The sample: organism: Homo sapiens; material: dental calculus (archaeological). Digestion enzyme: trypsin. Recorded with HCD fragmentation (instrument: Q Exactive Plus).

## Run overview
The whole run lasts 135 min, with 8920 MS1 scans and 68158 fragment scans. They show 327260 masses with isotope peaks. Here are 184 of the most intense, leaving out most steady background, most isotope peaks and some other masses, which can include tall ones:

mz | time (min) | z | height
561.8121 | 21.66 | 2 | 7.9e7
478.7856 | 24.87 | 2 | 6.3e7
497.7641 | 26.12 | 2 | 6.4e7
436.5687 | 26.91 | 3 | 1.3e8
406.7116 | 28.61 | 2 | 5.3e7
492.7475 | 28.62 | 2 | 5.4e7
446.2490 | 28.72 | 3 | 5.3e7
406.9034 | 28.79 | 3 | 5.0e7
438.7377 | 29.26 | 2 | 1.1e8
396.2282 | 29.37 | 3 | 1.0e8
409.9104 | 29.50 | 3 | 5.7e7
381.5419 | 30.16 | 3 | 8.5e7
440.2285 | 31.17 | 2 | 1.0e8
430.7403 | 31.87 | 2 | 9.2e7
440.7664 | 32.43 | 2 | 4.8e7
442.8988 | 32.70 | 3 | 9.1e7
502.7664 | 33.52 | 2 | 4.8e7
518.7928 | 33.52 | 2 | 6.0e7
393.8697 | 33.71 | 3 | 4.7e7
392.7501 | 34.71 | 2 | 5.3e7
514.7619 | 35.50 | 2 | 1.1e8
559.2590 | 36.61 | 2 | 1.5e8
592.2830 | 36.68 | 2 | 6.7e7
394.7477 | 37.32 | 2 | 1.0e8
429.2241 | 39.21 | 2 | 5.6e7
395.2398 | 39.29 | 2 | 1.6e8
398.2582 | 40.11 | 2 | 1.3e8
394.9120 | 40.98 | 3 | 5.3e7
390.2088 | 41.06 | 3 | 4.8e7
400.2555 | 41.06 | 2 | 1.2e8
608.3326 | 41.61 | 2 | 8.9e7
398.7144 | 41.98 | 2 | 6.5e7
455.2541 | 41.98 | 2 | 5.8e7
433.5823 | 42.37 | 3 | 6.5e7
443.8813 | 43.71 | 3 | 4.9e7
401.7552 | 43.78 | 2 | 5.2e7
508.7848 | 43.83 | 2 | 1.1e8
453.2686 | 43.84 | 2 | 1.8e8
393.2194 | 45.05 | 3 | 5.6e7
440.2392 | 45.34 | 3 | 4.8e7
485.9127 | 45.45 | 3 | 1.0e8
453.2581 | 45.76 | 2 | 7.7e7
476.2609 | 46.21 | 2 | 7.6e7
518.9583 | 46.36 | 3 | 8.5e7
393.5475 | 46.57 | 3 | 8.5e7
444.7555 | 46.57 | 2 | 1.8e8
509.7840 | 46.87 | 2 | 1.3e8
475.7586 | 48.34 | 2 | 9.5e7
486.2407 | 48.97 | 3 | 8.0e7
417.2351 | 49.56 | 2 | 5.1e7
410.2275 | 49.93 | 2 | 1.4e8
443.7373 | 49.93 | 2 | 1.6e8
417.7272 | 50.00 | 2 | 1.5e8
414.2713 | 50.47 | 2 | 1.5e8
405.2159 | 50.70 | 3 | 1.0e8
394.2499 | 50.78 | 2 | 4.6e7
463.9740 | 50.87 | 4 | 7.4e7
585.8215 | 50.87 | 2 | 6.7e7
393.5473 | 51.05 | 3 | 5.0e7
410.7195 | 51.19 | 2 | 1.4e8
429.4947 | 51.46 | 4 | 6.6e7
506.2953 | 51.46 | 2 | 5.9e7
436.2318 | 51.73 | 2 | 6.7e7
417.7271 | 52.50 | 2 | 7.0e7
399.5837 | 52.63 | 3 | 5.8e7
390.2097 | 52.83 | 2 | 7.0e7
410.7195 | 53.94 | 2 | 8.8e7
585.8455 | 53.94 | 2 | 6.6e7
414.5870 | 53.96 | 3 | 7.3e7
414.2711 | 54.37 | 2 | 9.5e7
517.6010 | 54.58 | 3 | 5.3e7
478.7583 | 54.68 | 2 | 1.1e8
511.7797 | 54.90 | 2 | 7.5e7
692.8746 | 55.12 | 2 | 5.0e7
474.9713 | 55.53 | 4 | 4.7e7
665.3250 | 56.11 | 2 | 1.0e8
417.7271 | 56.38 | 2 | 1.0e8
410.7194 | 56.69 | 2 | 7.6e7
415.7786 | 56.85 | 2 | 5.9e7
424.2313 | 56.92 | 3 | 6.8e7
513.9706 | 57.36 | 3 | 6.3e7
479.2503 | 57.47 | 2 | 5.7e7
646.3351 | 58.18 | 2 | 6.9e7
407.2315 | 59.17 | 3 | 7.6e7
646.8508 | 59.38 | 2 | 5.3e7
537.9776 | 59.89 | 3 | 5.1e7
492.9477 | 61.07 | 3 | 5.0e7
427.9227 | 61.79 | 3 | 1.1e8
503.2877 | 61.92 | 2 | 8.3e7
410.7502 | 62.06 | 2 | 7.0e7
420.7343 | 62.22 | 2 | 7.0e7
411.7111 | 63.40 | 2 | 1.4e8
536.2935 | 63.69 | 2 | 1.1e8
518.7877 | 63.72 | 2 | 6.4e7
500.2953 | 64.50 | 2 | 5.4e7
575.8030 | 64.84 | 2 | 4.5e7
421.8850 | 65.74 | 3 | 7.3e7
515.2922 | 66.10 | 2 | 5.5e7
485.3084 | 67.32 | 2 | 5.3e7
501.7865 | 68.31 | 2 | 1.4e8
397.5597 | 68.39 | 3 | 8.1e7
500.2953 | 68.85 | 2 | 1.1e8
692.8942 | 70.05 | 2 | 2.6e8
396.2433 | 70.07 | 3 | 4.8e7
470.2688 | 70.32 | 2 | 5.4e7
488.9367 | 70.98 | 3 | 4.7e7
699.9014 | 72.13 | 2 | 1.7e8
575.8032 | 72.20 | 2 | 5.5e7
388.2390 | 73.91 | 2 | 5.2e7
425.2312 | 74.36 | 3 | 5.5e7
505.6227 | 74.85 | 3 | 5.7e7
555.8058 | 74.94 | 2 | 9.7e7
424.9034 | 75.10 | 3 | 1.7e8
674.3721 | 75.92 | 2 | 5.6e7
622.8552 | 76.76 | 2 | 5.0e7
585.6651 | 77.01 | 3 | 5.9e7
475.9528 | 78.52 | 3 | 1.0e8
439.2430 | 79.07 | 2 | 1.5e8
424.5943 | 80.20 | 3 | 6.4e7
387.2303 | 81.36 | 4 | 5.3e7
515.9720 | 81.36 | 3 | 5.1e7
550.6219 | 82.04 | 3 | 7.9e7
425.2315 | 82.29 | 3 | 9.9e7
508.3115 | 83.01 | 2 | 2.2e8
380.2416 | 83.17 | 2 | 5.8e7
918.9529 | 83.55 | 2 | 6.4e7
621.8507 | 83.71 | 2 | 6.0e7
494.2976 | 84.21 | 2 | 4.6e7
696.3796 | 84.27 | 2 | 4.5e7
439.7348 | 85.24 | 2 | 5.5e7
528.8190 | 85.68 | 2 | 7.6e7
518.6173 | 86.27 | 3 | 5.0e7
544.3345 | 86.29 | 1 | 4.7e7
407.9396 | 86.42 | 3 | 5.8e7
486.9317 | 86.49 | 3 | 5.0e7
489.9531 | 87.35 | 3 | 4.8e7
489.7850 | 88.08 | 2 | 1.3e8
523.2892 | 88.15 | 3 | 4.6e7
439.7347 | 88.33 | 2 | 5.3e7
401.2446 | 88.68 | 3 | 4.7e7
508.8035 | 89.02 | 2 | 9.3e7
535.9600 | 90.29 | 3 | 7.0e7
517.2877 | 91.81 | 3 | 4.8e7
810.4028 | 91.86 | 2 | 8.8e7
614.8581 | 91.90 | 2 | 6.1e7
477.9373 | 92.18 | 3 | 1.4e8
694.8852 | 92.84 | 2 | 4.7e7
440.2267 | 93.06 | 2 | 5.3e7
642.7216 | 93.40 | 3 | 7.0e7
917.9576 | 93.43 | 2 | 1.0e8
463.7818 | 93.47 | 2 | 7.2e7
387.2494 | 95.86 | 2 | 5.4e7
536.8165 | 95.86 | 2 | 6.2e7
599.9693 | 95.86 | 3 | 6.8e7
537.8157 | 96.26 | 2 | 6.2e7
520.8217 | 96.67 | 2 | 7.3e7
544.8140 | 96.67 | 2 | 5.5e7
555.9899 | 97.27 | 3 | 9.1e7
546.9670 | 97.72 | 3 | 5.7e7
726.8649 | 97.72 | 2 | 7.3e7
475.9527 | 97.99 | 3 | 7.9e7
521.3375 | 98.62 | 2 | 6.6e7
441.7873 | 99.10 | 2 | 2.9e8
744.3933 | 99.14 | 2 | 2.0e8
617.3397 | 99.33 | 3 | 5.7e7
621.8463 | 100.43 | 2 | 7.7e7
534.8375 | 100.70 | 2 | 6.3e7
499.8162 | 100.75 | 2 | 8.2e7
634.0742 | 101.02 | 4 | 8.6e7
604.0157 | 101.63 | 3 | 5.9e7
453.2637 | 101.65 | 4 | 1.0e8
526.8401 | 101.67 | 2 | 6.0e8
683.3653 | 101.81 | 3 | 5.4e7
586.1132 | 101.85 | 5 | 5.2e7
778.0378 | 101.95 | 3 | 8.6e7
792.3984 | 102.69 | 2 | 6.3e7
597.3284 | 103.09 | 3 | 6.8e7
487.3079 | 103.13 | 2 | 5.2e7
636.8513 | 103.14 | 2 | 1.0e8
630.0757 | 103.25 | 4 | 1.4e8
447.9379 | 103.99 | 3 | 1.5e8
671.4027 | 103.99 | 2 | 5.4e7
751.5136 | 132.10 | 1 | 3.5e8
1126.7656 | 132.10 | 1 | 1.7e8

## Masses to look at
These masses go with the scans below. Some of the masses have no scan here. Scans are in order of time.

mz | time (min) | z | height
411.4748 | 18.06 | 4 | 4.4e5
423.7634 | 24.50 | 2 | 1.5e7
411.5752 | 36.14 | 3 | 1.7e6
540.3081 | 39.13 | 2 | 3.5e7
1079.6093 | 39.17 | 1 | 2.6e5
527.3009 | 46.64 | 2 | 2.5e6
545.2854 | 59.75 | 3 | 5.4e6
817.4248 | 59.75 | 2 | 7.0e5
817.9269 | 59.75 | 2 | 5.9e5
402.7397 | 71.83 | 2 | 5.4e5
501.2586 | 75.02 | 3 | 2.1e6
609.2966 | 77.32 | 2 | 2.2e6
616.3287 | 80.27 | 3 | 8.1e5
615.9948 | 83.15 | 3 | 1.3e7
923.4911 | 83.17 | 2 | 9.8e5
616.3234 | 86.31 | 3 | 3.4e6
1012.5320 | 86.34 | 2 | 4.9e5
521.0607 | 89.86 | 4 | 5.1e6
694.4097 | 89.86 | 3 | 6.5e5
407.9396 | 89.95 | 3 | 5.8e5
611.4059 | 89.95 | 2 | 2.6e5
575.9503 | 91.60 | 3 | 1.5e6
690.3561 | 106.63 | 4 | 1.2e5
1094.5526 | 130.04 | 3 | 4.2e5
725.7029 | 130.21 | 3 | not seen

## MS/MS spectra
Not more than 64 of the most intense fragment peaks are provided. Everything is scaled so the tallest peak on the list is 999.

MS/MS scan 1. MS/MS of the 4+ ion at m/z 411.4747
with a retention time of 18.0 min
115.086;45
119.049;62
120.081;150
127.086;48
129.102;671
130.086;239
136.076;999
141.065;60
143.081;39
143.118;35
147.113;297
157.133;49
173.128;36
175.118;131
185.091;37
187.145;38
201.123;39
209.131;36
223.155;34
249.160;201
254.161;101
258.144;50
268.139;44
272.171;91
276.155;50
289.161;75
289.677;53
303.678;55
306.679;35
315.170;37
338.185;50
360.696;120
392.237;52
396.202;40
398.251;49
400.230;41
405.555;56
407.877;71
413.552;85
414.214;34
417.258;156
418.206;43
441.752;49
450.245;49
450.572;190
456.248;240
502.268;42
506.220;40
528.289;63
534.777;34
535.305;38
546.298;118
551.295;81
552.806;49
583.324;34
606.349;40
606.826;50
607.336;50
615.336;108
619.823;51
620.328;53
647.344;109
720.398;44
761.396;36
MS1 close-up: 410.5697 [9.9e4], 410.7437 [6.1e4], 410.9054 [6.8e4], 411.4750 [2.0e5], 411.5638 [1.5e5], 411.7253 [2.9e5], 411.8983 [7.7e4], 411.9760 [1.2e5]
First choice: YLHARGIANTENRK 0.95
Identified fragments:
y1-H2O	129.102
y1-NH3	130.086
Y immonium	136.076
y1	147.113
y3^2	209.131
a2	249.160
y5-H2O^2	315.170
b3-H2O	396.202
int. ARGI	398.251
y3-NH3	400.230
b3	414.214
y3	417.258
b8^2	441.752
y12^3	456.248
y4-H2O	528.289
y4	546.298
y11-NH3^2	606.826
y11^2	615.336
y5	647.344
y6	761.396

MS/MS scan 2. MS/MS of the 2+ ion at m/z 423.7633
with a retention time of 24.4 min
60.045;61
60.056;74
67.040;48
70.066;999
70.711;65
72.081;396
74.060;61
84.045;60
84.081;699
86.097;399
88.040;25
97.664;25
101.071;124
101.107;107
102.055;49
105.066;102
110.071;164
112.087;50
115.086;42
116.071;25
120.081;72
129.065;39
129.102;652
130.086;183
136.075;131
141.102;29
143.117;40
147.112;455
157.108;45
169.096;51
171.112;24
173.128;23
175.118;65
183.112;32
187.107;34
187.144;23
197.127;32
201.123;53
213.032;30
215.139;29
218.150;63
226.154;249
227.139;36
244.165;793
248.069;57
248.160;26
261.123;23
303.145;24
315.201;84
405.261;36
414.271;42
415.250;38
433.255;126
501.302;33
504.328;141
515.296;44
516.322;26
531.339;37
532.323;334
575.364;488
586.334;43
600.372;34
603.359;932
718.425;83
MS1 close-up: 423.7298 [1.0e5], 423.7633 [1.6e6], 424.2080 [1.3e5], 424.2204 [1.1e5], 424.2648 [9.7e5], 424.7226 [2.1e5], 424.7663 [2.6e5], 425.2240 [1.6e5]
First choice: RYIVAPK 0.99
Identified fragments:
P immonium	70.066
V immonium	72.081
K-NH3 immonium	84.081
L/I immonium	86.097
K immonium	101.107
R-NH3 immonium	112.087
y1-H2O	129.102
y1-NH3	130.086
Y immonium	136.075
int. AP-CO	141.102
int. VA-CO	143.117
y1	147.112
int. AP	169.096
int. VA	171.112
y2-H2O	226.154
y2-NH3	227.139
y2	244.165
b2-NH3	303.145
y3	315.201
a3	405.261
y4	414.271
precursor-NH3^2	415.250
b3	433.255
a4	504.328
b4-NH3	515.296
b4	532.323
a5	575.364
b5-NH3	586.334
b5	603.359

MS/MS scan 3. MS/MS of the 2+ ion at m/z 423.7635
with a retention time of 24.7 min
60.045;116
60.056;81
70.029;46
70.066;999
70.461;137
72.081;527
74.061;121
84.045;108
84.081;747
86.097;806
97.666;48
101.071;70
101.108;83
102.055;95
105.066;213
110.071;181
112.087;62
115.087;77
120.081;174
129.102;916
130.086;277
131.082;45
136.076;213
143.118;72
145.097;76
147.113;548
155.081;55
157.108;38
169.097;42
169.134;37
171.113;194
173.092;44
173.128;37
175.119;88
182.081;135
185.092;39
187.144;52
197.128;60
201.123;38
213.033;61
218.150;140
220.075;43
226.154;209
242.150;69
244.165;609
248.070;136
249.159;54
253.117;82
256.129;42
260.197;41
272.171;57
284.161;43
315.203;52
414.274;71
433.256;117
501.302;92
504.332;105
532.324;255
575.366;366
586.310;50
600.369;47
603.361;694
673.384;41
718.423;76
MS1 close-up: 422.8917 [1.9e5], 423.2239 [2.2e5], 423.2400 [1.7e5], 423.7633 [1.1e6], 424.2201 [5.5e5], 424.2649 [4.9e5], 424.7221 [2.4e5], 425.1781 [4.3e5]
The same precursor as scan 2 and at about the same time. Recurring here: that scan's b3, b4, b5, y1, y2, y3 and y4.
First choice: RYIVAPK 0.80; else other 0.20
Identified fragments:
P immonium	70.066
V immonium	72.081
K-NH3 immonium	84.081
L/I immonium	86.097
K immonium	101.108
R-NH3 immonium	112.087
y1-H2O	129.102
y1-NH3	130.086
Y immonium	136.076
int. VA-CO	143.118
y1	147.113
int. AP	169.097
int. VA	171.113
y2-H2O	226.154
y2	244.165
y3	315.203
y4	414.274
b3	433.256
a4	504.332
b4	532.324
a5	575.366
b5	603.361

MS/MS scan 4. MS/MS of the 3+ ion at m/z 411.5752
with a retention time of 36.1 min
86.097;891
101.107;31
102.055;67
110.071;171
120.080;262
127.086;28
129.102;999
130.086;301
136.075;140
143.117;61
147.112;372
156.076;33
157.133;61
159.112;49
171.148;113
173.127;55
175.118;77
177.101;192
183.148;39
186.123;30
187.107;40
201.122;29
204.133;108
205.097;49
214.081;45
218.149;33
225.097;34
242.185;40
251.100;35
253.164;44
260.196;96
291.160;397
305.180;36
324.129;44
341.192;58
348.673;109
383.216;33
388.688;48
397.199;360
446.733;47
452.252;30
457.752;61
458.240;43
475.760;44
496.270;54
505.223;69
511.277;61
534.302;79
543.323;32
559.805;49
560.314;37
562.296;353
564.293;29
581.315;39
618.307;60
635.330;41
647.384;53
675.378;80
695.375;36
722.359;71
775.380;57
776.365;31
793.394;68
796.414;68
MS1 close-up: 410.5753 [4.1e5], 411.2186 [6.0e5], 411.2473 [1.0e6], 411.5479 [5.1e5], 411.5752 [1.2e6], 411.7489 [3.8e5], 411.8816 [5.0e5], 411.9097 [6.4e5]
First choice: LKVVPDSRYR 0.99
Identified fragments:
L/I immonium	86.097
K immonium	101.107
Y immonium	136.075
y1	175.118
b2	242.185
y4^2	291.160
y5^2	348.673
y6-NH3^2	388.688
y6^2	397.199
y7^2	446.733
y8^2	496.270
y9^2	560.314
y4	581.315
y6-H2O	775.380
y6-NH3	776.365
y6	793.394

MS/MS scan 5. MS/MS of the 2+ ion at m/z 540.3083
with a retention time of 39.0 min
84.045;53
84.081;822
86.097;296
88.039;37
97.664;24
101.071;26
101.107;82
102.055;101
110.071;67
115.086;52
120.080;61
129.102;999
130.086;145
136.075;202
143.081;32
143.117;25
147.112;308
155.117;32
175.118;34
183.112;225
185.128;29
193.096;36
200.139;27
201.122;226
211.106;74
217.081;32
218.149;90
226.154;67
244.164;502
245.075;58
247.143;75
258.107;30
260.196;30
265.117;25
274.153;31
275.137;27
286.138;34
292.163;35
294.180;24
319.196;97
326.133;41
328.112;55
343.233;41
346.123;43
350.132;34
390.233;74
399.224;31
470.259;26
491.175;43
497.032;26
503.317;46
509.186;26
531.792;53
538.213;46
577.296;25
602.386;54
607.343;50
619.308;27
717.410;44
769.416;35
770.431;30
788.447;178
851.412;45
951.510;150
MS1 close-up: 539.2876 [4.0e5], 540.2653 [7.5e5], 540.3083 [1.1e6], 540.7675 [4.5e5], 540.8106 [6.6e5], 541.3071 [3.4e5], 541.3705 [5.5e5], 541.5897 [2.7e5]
First choice: KYADVLATAK 0.99
Identified fragments:
K-NH3 immonium	84.081
L/I immonium	86.097
D immonium	88.039
a1	101.107
y1-H2O	129.102
y1-NH3	130.086
Y immonium	136.075
y1	147.112
y2-H2O	200.139
y2-NH3	201.122
y2	218.149
b2-H2O	274.153
b2-NH3	275.137
int. ADV	286.138
b2	292.163
y3	319.196
int. YAD	350.132
y4	390.233
int. ADVL	399.224
y5	503.317
precursor-NH3^2	531.792
b5	577.296
y6	602.386
y7	717.410
y8-H2O	770.431
y8	788.447
y9	951.510

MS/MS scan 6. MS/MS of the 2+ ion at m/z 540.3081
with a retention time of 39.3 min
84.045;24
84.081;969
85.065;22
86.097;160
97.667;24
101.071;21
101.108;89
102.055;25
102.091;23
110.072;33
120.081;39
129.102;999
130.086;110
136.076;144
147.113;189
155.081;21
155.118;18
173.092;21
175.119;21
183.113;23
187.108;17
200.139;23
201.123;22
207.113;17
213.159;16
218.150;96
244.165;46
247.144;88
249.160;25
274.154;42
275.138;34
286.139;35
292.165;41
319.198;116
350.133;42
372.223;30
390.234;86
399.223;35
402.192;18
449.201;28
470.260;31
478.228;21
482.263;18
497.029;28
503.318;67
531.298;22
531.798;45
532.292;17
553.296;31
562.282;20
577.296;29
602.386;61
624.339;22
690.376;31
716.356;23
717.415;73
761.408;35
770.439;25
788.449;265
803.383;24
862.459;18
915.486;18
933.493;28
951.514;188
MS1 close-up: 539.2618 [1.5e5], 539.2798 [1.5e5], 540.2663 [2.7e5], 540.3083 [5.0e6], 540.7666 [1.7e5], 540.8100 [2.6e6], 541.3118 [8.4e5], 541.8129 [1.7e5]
The same precursor as scan 5 and at about the same time. The peaks in common include scan 5's y2, y3, y4, y5, y6, y7, y8 and y9.
First choice: KYADVLATAK 0.99
Identified fragments:
K-NH3 immonium	84.081
L/I immonium	86.097
a1	101.108
y1-H2O	129.102
y1-NH3	130.086
Y immonium	136.076
y1	147.113
int. AT-H2O	155.081
int. AT	173.092
y2-H2O	200.139
y2-NH3	201.123
int. VL	213.159
y2	218.150
b2-H2O	274.154
b2-NH3	275.138
int. ADV	286.139
b2	292.165
y3	319.198
int. YAD	350.133
y4-H2O	372.223
y4	390.234
int. ADVL	399.223
int. YADV	449.201
b4	478.228
y5	503.318
precursor-H2O^2	531.298
precursor-NH3^2	531.798
b5	577.296
y6	602.386
b6	690.376
y7	717.415
y8-H2O	770.439
y8	788.449
b8	862.459
b9-H2O	915.486
y9	951.514

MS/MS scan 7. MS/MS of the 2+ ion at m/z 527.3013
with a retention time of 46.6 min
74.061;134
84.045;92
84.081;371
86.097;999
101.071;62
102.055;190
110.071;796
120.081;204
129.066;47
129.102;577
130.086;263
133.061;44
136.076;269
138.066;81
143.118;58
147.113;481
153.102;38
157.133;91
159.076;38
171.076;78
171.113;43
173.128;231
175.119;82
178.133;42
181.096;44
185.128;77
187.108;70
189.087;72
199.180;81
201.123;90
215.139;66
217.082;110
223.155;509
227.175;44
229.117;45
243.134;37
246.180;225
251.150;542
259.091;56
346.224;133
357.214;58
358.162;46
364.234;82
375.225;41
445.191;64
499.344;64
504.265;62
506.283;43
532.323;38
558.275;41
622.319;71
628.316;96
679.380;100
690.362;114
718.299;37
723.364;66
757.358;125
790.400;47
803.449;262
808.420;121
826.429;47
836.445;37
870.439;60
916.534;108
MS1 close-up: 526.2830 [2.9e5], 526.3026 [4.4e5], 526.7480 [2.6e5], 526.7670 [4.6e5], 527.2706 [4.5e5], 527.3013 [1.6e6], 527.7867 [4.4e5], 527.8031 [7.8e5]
First choice: HLVTVEEVK 0.99
Identified fragments:
T immonium	74.061
E-H2O immonium	84.045
K-NH3 immonium	84.081
L/I immonium	86.097
E immonium	102.055
H immonium	110.071
y1-H2O	129.102
y1-NH3	130.086
y1	147.113
int. VT-CO	173.128
int. VT	201.123
a2	223.155
int. VE	229.117
y2	246.180
b2	251.150
int. EE	259.091
y3-H2O	357.214
int. VEE	358.162
y3	375.225
y4	504.265
b5-H2O	532.323
b6	679.380
y7	803.449
b7	808.420
y8	916.534

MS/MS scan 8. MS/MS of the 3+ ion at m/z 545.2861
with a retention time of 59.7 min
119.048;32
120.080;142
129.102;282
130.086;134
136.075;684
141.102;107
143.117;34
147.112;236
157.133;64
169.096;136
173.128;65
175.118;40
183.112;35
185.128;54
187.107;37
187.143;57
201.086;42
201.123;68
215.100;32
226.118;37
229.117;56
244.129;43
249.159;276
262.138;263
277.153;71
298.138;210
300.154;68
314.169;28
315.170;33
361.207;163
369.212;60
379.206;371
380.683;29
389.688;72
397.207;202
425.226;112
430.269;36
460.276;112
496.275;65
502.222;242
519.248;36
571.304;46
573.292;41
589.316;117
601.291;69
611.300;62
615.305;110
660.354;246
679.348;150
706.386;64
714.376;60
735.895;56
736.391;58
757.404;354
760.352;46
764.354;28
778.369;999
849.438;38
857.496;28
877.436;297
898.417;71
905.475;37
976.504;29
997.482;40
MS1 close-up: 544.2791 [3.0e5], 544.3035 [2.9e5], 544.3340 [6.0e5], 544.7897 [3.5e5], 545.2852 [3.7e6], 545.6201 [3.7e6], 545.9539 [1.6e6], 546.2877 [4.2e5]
First choice: YLTREDVPAEVVDK 0.99
Identified fragments:
y1-H2O	129.102
y1-NH3	130.086
Y immonium	136.075
int. PA-CO	141.102
y1	147.112
int. PA	169.096
int. DV-CO	187.107
int. AE	201.086
int. EV-CO	201.123
int. DV	215.100
int. EV	229.117
y2-H2O	244.129
a2	249.159
y2	262.138
b2	277.153
int. PAE	298.138
int. AEV	300.154
int. VVD	314.169
y3	361.207
y7^2	379.206
b6-H2O^2	380.683
b6^2	389.688
int. VPAE	397.207
y4	460.276
int. PAEVV	496.275
int. TRED	502.222
y5-H2O	571.304
y5	589.316
int. PAEVVD	611.300
y6	660.354
y12^2	679.348
y13^2	735.895
y13^2 13C	736.391
y7	757.404
b6-H2O	760.352
b6	778.369
a7	849.438
b7	877.436

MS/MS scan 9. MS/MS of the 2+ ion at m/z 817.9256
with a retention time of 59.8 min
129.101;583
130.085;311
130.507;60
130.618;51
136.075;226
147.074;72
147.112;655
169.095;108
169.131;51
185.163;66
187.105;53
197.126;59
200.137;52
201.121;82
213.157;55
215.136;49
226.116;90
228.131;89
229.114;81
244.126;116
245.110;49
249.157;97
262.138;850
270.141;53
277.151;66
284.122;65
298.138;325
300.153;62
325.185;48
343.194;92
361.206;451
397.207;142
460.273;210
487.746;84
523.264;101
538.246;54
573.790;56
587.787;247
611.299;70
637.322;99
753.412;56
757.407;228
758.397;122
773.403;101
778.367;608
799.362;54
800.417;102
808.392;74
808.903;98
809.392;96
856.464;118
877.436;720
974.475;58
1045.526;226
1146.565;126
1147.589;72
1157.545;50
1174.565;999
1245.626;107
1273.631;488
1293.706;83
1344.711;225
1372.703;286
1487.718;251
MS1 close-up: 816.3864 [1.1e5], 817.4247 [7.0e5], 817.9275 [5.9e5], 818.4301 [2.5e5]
First choice: YLTREDVPAEVVDK at M+1 0.99
Identified fragments:
y1-H2O	129.101
y1-NH3	130.085
Y immonium	136.075
y1	147.112
int. PA	169.095
int. VP-CO	169.131
int. VP	197.126
int. EV-CO	201.121
int. LT	215.136
int. EV	229.114
y2-H2O	244.126
y2-NH3	245.110
a2	249.157
y2	262.138
b2	277.151
int. PAE	298.138
int. AEV	300.153
y3-H2O	343.194
y3	361.206
int. VPAE	397.207
y4	460.273
b8^2	487.746
b9^2	523.264
b10^2	587.787
int. PAEVVD	611.299
b11^2	637.322
y7	757.407
b6	778.367
precursor-NH3^2	808.903
y8	856.464
b7	877.436
b9	1045.526
a10	1146.565
b10-NH3	1157.545
b10	1174.565
b11	1273.631
a12	1344.711
b12	1372.703
b13	1487.718

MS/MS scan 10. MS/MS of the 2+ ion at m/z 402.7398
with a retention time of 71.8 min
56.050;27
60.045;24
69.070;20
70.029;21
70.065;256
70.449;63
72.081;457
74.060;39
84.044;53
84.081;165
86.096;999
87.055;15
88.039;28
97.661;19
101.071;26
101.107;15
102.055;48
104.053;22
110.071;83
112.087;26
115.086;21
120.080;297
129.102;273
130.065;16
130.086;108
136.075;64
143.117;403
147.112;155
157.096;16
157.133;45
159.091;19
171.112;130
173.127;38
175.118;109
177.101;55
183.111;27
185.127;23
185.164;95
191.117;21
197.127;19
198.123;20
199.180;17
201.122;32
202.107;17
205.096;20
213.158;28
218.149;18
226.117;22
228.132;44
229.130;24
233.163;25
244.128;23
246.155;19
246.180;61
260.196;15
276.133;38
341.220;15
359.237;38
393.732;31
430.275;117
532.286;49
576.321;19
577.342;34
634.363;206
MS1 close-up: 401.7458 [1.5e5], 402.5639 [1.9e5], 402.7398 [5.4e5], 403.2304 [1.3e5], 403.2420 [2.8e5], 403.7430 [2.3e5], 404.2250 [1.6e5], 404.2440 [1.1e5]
First choice: GIGLAFAR 0.30; else other 0.70
Identified fragments:
L/I immonium	86.096
R-NH3 immonium	112.087
F immonium	120.080
a2	143.117
int. LA-CO	157.133
b2	171.112
y1	175.118
int. LA	185.127
b3	228.132
y2-NH3	229.130
y2	246.155
b4	341.220
precursor-H2O^2	393.732
y5	577.342
y6	634.363

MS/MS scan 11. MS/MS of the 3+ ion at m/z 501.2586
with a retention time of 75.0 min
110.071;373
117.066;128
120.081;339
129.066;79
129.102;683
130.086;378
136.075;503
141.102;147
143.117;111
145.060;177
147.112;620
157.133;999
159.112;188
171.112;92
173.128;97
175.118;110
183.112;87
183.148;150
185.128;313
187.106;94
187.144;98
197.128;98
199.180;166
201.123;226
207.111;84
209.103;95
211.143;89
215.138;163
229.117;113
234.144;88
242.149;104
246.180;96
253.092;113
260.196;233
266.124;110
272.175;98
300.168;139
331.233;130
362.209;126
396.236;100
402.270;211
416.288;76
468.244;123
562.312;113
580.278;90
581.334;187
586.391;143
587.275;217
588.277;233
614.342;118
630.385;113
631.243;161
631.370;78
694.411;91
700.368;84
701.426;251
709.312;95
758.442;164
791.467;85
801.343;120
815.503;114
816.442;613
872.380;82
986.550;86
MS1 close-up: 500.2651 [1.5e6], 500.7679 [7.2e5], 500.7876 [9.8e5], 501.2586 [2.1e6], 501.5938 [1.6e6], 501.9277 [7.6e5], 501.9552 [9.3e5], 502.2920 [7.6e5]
First choice: SGYAHDIGAEVAALK 0.99
Identified fragments:
H immonium	110.071
a2	117.066
y1-H2O	129.102
y1-NH3	130.086
Y immonium	136.075
b2	145.060
y1	147.112
int. IGA	242.149
y2	260.196
y3	331.233
y4	402.270
y11^2	562.312
y6	630.385
b6	631.243
y7	701.426
y8	758.442
b8	801.343
b9	872.380
y10	986.550

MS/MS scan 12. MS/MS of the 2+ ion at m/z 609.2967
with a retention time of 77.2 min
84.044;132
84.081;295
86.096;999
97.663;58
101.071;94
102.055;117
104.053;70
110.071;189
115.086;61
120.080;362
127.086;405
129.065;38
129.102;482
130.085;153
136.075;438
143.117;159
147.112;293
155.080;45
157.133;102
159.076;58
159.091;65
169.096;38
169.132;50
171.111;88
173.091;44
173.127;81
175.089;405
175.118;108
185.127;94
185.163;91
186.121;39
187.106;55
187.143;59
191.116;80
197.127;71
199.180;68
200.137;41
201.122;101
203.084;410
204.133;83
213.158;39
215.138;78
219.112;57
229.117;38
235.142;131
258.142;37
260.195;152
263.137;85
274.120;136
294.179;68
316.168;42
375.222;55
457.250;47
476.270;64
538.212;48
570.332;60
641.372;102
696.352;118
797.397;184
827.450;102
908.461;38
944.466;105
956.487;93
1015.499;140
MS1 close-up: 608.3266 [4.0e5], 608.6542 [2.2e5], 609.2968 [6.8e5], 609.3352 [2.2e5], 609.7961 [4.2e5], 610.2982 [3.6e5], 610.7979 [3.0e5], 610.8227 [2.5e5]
First choice: AMAFTGYTDIK 0.99
Identified fragments:
K-NH3 immonium	84.081
L/I immonium	86.096
M immonium	104.053
F immonium	120.080
y1-H2O	129.102
y1-NH3	130.085
Y immonium	136.075
y1	147.112
int. TG	159.076
a2	175.089
int. AF-CO	191.116
int. DI-CO	201.122
b2	203.084
int. AF	219.112
int. DI	229.117
y2	260.195
b3	274.120
y3	375.222
y4	476.270
y6	696.352
y7	797.397
y8	944.466
y9	1015.499

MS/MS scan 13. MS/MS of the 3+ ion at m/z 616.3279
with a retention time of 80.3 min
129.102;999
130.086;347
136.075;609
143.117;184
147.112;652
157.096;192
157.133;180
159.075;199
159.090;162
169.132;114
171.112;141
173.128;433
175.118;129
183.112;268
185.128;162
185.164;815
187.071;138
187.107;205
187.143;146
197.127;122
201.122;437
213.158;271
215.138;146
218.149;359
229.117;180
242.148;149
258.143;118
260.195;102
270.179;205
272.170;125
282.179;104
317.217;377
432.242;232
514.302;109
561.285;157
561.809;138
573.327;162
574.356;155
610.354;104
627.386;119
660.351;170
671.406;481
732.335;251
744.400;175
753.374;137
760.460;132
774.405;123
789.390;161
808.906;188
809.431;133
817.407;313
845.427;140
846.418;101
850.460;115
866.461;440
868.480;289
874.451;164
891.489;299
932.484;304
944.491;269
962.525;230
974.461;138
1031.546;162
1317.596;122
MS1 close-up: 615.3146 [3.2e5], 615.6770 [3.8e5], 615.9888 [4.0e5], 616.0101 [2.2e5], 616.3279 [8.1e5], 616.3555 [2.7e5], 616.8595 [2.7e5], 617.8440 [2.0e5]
First choice: VLQFRGQDIEVEDVAK at M+1 0.99
Identified fragments:
y1-H2O	129.102
y1-NH3	130.086
y1	147.112
a2	185.164
y2-NH3	201.122
b2	213.158
y2	218.149
y3	317.217
y4	432.242
y5	561.285
y6	660.351
y13^2	753.374
y7	789.390
y14^2	817.407
b8	944.491

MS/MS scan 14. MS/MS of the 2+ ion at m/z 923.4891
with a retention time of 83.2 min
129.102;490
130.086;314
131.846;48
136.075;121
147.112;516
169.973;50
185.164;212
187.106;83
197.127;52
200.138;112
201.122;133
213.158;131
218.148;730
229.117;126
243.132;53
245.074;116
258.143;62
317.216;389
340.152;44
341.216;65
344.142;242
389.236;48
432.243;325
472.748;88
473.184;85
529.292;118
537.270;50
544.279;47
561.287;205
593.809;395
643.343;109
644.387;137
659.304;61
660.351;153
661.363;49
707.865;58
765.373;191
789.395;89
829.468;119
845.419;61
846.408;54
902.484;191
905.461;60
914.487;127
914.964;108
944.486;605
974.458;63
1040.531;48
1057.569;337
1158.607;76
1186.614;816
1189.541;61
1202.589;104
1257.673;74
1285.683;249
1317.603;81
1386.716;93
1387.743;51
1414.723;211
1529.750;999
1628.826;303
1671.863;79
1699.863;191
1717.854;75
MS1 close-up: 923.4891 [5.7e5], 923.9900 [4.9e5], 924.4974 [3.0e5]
First choice: VLQFRGQDIEVEDVAK 0.99
Identified fragments:
y1-H2O	129.102
y1-NH3	130.086
y1	147.112
a2	185.164
y2-H2O	200.138
y2-NH3	201.122
b2	213.158
y2	218.148
int. DI	229.117
int. IE	243.132
int. ED	245.074
y3	317.216
b3	341.216
int. VED	344.142
y4	432.243
b8^2	472.748
int. EVED	473.184
b9^2	529.292
y5	561.287
b10^2	593.809
b11^2	643.343
b5	644.387
y6	660.351
b12^2	707.865
b13^2	765.373
y7	789.395
b7	829.468
y8	902.484
precursor-H2O^2	914.487
precursor-NH3^2	914.964
b8	944.486
b9	1057.569
b10	1186.614
y11	1202.589
b11	1285.683
b12	1414.723
b13	1529.750
b14	1628.826
a15	1671.863
b15	1699.863

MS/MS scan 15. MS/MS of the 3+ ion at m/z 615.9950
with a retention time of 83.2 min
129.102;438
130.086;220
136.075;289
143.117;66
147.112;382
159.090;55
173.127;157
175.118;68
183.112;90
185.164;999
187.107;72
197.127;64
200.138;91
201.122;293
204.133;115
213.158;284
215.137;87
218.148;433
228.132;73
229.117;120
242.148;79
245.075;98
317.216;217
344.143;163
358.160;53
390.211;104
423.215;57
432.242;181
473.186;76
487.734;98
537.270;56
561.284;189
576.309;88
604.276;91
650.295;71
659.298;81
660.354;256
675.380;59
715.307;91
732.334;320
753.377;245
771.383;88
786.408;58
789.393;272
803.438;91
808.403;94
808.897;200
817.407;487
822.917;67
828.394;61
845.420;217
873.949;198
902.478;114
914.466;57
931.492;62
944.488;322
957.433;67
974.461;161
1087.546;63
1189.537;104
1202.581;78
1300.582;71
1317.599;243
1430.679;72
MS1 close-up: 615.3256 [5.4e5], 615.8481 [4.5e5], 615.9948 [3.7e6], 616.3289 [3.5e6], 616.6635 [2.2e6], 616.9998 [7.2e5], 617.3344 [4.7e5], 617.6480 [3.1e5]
Same neutral mass as scan 14, at another charge and at about the same time. Recurring here: scan 14's y2, y3, y4, y5, y6, y7, y8 and y11.
First choice: VLQFRGQDIEVEDVAK 0.99
Identified fragments:
y1-H2O	129.102
y1-NH3	130.086
y1	147.112
a2	185.164
y2-H2O	200.138
y2-NH3	201.122
b2	213.158
y2	218.148
int. DI	229.117
int. LQ	242.148
int. ED	245.075
y3	317.216
int. VED	344.143
int. DIE	358.160
y4	432.242
int. EVED	473.186
y5	561.284
y6	660.354
y13^2	753.377
y7-H2O	771.383
y7	789.393
y14-H2O^2	808.403
y14-NH3^2	808.897
y14^2	817.407
y15^2	873.949
y8	902.478
b8	944.488
y11	1202.581

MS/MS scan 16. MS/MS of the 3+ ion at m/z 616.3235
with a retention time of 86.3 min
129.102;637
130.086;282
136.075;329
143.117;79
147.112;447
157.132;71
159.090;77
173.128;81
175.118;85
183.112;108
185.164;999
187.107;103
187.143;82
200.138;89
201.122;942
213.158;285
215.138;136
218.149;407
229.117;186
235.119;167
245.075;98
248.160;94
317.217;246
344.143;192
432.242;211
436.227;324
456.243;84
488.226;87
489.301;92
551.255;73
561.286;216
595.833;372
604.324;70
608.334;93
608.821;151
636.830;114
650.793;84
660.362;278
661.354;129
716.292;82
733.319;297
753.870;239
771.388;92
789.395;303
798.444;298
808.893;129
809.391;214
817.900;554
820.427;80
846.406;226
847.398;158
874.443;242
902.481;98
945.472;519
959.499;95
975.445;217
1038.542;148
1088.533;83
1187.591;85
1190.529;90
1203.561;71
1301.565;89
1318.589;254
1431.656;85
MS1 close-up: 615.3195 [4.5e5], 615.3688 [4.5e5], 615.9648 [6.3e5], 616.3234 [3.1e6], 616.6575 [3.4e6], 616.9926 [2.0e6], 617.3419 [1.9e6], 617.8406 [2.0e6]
Relative to scan 14, this peptide measures about 0.99 Da heavier. Shared peaks include that scan's b2, y1, y2, y3, y4, y5, y7 and y8. Shifted by that mass: that scan's b8 to 945.472, b10 to 1187.591, y11 to 1203.561.
First choice: VLQFRGQ[Deamidated]DIEVEDVAK 0.95
Identified fragments:
y1-H2O	129.102
y1-NH3	130.086
y1	147.112
a2	185.164
y2-H2O	200.138
y2-NH3	201.122
b2	213.158
y2	218.149
int. DI	229.117
int. Q[Deamidated]D	245.075
y3	317.217
int. VED	344.143
y4	432.242
y5	561.286
y13^2	753.870
y7-H2O	771.388
y7	789.395
y14-H2O^2	808.893
y14-NH3^2	809.391
y14^2	817.900
y15^2	874.443
y8	902.481
b8	945.472
b10	1187.591
y11	1203.561

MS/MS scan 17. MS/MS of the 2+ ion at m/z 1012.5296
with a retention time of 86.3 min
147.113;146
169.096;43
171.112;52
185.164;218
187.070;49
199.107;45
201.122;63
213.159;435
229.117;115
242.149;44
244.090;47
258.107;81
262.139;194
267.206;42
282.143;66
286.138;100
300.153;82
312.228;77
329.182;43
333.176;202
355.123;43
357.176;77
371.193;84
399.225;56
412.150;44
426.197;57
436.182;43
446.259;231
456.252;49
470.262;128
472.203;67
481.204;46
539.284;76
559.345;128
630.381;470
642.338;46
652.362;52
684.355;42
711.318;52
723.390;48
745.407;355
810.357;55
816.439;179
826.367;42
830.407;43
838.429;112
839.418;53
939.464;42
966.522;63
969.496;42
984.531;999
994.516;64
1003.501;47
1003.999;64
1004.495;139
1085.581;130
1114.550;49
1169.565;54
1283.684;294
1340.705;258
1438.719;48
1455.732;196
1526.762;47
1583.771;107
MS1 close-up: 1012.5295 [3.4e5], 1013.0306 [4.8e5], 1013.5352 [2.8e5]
First choice: LVVEGAN[Deamidated]GPTTPAADAILADK 0.99
Identified fragments:
y1	147.113
int. PA	169.096
int. PT-CO	171.112
a2	185.164
int. EG	187.070
int. PT	199.107
int. VE-CO	201.122
b2	213.159
int. VE	229.117
int. GAN[Deamidated]	244.090
int. EGA	258.107
y2	262.139
int. PTT-H2O	282.143
int. VEG	286.138
int. PTT	300.153
b3	312.228
y3	333.176
int. VEGA	357.176
int. TTPA	371.193
int. PAADA	426.197
y4	446.259
int. PTTPAA	539.284
y5	559.345
y6	630.381
y13^2	642.338
b7	684.355
y7	745.407
y8	816.439
b9	838.429
b10	939.464
y10-H2O	966.522
y10	984.531
y11	1085.581
y13	1283.684
y14	1340.705
y15-NH3	1438.719
y15	1455.732
y16	1526.762
y17	1583.771

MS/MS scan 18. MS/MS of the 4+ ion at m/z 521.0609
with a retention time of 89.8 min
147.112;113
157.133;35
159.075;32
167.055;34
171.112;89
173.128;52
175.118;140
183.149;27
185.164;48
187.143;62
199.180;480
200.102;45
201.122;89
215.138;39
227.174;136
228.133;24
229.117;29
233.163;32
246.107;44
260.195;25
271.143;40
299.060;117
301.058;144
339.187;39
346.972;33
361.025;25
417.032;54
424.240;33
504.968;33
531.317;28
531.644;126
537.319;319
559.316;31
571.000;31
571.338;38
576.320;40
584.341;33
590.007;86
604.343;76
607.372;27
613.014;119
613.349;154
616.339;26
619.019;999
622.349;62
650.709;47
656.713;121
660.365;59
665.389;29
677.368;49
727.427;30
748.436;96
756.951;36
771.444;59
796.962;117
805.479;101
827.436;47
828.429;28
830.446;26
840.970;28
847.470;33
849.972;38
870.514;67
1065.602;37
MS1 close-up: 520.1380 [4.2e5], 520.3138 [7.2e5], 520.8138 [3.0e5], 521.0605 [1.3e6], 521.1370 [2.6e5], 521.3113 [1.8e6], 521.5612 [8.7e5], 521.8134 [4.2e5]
First choice: LLSGTPPTRVLVGLTSTGRR 0.99
Identified fragments:
int. GT	159.075
int. GL	171.112
int. LS-CO	173.128
y1	175.118
int. LT-CO	187.143
a2	199.180
int. LS	201.122
int. LT	215.138
b2	227.174
int. SGT	246.107
y6^2	339.187
y8^2	424.240
y14^3	504.968
y15^3	537.319
y16^3	571.000
y11-NH3^2	571.338
y5	576.320
y17^3	590.007
y18^3	619.019
y19^3	656.713
y6	677.368
y14-NH3^2	748.436
y14^2	756.951
b16^2	796.962
y15^2	805.479
y8-NH3	830.446
y8	847.470

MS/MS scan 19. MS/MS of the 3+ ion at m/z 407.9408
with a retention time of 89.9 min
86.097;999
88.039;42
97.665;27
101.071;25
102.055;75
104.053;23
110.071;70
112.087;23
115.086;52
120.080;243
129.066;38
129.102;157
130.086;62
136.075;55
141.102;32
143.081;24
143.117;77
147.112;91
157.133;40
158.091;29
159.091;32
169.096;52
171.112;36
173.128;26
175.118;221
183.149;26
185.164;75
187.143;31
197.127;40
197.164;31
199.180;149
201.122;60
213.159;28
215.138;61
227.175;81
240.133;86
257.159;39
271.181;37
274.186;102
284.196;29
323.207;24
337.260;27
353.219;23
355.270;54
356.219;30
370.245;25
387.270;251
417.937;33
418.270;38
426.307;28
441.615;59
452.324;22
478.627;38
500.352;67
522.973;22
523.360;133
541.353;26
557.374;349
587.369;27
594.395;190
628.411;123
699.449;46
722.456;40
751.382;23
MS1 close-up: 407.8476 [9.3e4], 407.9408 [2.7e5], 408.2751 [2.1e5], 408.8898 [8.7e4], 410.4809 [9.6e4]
First choice: KLLPAAAGLLVR 0.99
Identified fragments:
L/I immonium	86.097
int. AG-CO	101.071
R-NH3 immonium	112.087
int. AA-CO	115.086
int. AG	129.066
int. PA-CO	141.102
int. AA	143.081
int. GL-CO	143.117
y1-NH3	158.091
int. PA	169.096
int. GL	171.112
y1	175.118
int. LV-CO	185.164
int. LL-CO	199.180
int. LV	213.159
int. LL	227.175
int. PAA	240.133
y2-NH3	257.159
y2	274.186
int. GLL	284.196
b3-H2O	337.260
b8-NH3^2	353.219
b3	355.270
y3-NH3	370.245
y3	387.270
b9^2	418.270
b4	452.324
y4	500.352
b5	523.360
y5	557.374
b6	594.395
y6	628.411
y7	699.449
b8	722.456

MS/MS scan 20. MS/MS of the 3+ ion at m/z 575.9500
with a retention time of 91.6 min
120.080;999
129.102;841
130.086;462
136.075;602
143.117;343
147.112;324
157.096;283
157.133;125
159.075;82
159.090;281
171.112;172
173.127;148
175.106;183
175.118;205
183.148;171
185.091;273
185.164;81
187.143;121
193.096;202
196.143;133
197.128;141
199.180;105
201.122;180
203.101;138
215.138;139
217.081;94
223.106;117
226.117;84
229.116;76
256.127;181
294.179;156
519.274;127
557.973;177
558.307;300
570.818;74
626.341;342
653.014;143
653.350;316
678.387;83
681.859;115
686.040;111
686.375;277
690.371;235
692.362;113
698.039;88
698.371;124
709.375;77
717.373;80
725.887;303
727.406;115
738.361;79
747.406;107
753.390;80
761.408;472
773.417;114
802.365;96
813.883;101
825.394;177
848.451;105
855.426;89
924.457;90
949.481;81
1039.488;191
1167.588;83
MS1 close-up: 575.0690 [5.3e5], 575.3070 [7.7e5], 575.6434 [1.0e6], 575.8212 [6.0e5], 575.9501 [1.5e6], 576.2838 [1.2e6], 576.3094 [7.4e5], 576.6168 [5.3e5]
First choice: VGDTWKDVSTDDLFK 0.99
Identified fragments:
F immonium	120.080
a2	129.102
y1-NH3	130.086
y1	147.112
b2	157.096
W immonium	159.090
y2	294.179
y6	738.361
b7	802.365
y14^2	813.883
y7	825.394
y8	924.457
y9	1039.488
y10	1167.588

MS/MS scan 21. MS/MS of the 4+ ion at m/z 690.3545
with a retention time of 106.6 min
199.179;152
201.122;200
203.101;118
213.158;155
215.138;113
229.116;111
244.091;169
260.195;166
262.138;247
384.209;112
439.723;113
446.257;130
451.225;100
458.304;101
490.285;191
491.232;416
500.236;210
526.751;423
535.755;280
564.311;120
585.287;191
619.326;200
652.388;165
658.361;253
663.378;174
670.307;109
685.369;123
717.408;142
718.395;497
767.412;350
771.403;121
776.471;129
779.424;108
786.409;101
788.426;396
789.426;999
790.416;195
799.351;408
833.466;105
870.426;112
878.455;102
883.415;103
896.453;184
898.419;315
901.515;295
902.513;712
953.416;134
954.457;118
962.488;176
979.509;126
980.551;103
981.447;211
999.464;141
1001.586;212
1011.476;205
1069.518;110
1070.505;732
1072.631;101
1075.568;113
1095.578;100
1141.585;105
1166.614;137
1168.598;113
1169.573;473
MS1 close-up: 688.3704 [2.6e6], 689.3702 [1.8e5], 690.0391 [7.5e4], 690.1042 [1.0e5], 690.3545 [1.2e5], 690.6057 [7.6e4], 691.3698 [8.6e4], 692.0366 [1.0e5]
First choice: TTDELLLLRSDVYDLDEN[Deamidated]GHLVAR 0.90
Identified fragments:
b2	203.101
y7^2	384.209
y8-H2O^2	439.723
y4	458.304
y6	652.388
y7	767.412
y20^3	771.403
b7	786.409
y8	896.453
y9	1011.476

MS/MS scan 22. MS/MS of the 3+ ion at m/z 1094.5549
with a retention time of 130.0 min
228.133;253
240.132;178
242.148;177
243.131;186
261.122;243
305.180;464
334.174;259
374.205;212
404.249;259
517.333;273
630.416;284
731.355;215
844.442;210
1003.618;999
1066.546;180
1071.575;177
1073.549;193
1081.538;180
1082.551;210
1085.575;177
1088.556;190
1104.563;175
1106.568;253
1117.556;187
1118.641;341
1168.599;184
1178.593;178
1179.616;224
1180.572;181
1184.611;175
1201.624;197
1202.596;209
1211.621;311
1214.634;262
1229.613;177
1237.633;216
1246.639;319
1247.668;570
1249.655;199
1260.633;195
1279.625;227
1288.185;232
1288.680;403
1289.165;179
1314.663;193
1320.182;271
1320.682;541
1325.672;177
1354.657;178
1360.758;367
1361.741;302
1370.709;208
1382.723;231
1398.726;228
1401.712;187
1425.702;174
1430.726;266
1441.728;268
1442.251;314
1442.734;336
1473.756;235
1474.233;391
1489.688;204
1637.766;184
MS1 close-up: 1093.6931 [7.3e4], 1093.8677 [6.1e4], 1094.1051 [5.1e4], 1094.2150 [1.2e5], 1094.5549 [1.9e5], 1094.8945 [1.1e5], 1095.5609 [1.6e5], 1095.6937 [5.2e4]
First choice: GYISGYFATDM[Oxidation]ERLEAVLEDPYILLVSAK at M+2 0.90
Identified fragments:
y3	305.180
b3	334.174
int. PYI	374.205
y4	404.249
y5	517.333
y6	630.416
y9	1003.618
y10	1118.641
y22-H2O^2	1237.633
y22^2	1246.639
y23-CH4SO^2	1288.185
y23-CH4SO^2 13C	1288.680
y23^2	1320.182
y23^2 13C	1320.682
y12	1360.758
y24^2	1401.712

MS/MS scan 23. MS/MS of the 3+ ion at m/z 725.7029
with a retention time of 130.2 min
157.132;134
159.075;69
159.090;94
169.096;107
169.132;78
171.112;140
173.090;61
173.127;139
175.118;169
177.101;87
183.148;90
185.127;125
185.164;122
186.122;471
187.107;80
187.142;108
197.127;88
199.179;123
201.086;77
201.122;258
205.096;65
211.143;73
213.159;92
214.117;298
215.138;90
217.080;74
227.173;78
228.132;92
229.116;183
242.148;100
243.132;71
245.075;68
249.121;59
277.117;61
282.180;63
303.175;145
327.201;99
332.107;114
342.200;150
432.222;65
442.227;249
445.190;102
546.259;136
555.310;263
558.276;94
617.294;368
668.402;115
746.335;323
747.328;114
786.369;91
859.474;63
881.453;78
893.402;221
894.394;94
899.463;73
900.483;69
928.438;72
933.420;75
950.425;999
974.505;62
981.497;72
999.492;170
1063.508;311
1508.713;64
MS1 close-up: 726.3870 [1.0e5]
First choice: NVLDIISEDILGFEANEQR 0.99
Identified fragments:
int. LG	171.112
int. EA-CO	173.090
int. IS-CO	173.127
y1	175.118
int. GF-CO	177.101
int. VL-CO	185.164
a2	186.122
int. II-CO	199.179
int. EA	201.086
int. IS	201.122
int. GF	205.096
int. VL	213.159
b2	214.117
int. SE	217.080
int. II	227.173
int. LD	229.116
int. ED	245.075
int. FE-CO	249.121
int. FE	277.117
y2	303.175
b3	327.201
int. SED	332.107
int. LDI	342.200
y3	432.222
b4	442.227
int. ISED	445.190
y4	546.259
b5	555.310
y5	617.294
y6	746.335
y7	893.402
y8	950.425
y17^2	981.497
b9	999.492
y9	1063.508

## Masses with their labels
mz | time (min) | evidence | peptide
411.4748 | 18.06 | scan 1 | YLHARGIANTENRK
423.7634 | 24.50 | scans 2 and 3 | RYIVAPK
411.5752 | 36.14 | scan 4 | LKVVPDSRYR
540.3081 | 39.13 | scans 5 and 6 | KYADVLATAK
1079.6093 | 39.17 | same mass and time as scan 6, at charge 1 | KYADVLATAK
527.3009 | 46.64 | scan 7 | HLVTVEEVK
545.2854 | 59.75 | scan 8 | YLTREDVPAEVVDK
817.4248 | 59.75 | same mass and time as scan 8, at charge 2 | YLTREDVPAEVVDK
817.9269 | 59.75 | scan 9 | YLTREDVPAEVVDK at M+1
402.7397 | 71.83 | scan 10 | GIGLAFAR (only a guess)
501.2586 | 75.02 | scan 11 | SGYAHDIGAEVAALK
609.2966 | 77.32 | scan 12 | AMAFTGYTDIK
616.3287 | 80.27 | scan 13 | VLQFRGQDIEVEDVAK at M+1
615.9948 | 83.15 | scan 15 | VLQFRGQDIEVEDVAK
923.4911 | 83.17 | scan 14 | VLQFRGQDIEVEDVAK
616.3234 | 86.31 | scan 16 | VLQFRGQ[Deamidated]DIEVEDVAK
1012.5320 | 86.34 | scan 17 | LVVEGAN[Deamidated]GPTTPAADAILADK
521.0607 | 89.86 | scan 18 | LLSGTPPTRVLVGLTSTGRR
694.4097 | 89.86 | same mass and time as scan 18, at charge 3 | LLSGTPPTRVLVGLTSTGRR
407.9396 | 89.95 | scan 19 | KLLPAAAGLLVR
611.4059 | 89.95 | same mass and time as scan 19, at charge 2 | KLLPAAAGLLVR
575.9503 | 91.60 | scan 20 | VGDTWKDVSTDDLFK
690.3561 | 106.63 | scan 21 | TTDELLLLRSDVYDLDEN[Deamidated]GHLVAR
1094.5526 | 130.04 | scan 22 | GYISGYFATDM[Oxidation]ERLEAVLEDPYILLVSAK at M+2
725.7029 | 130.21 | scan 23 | NVLDIISEDILGFEANEQR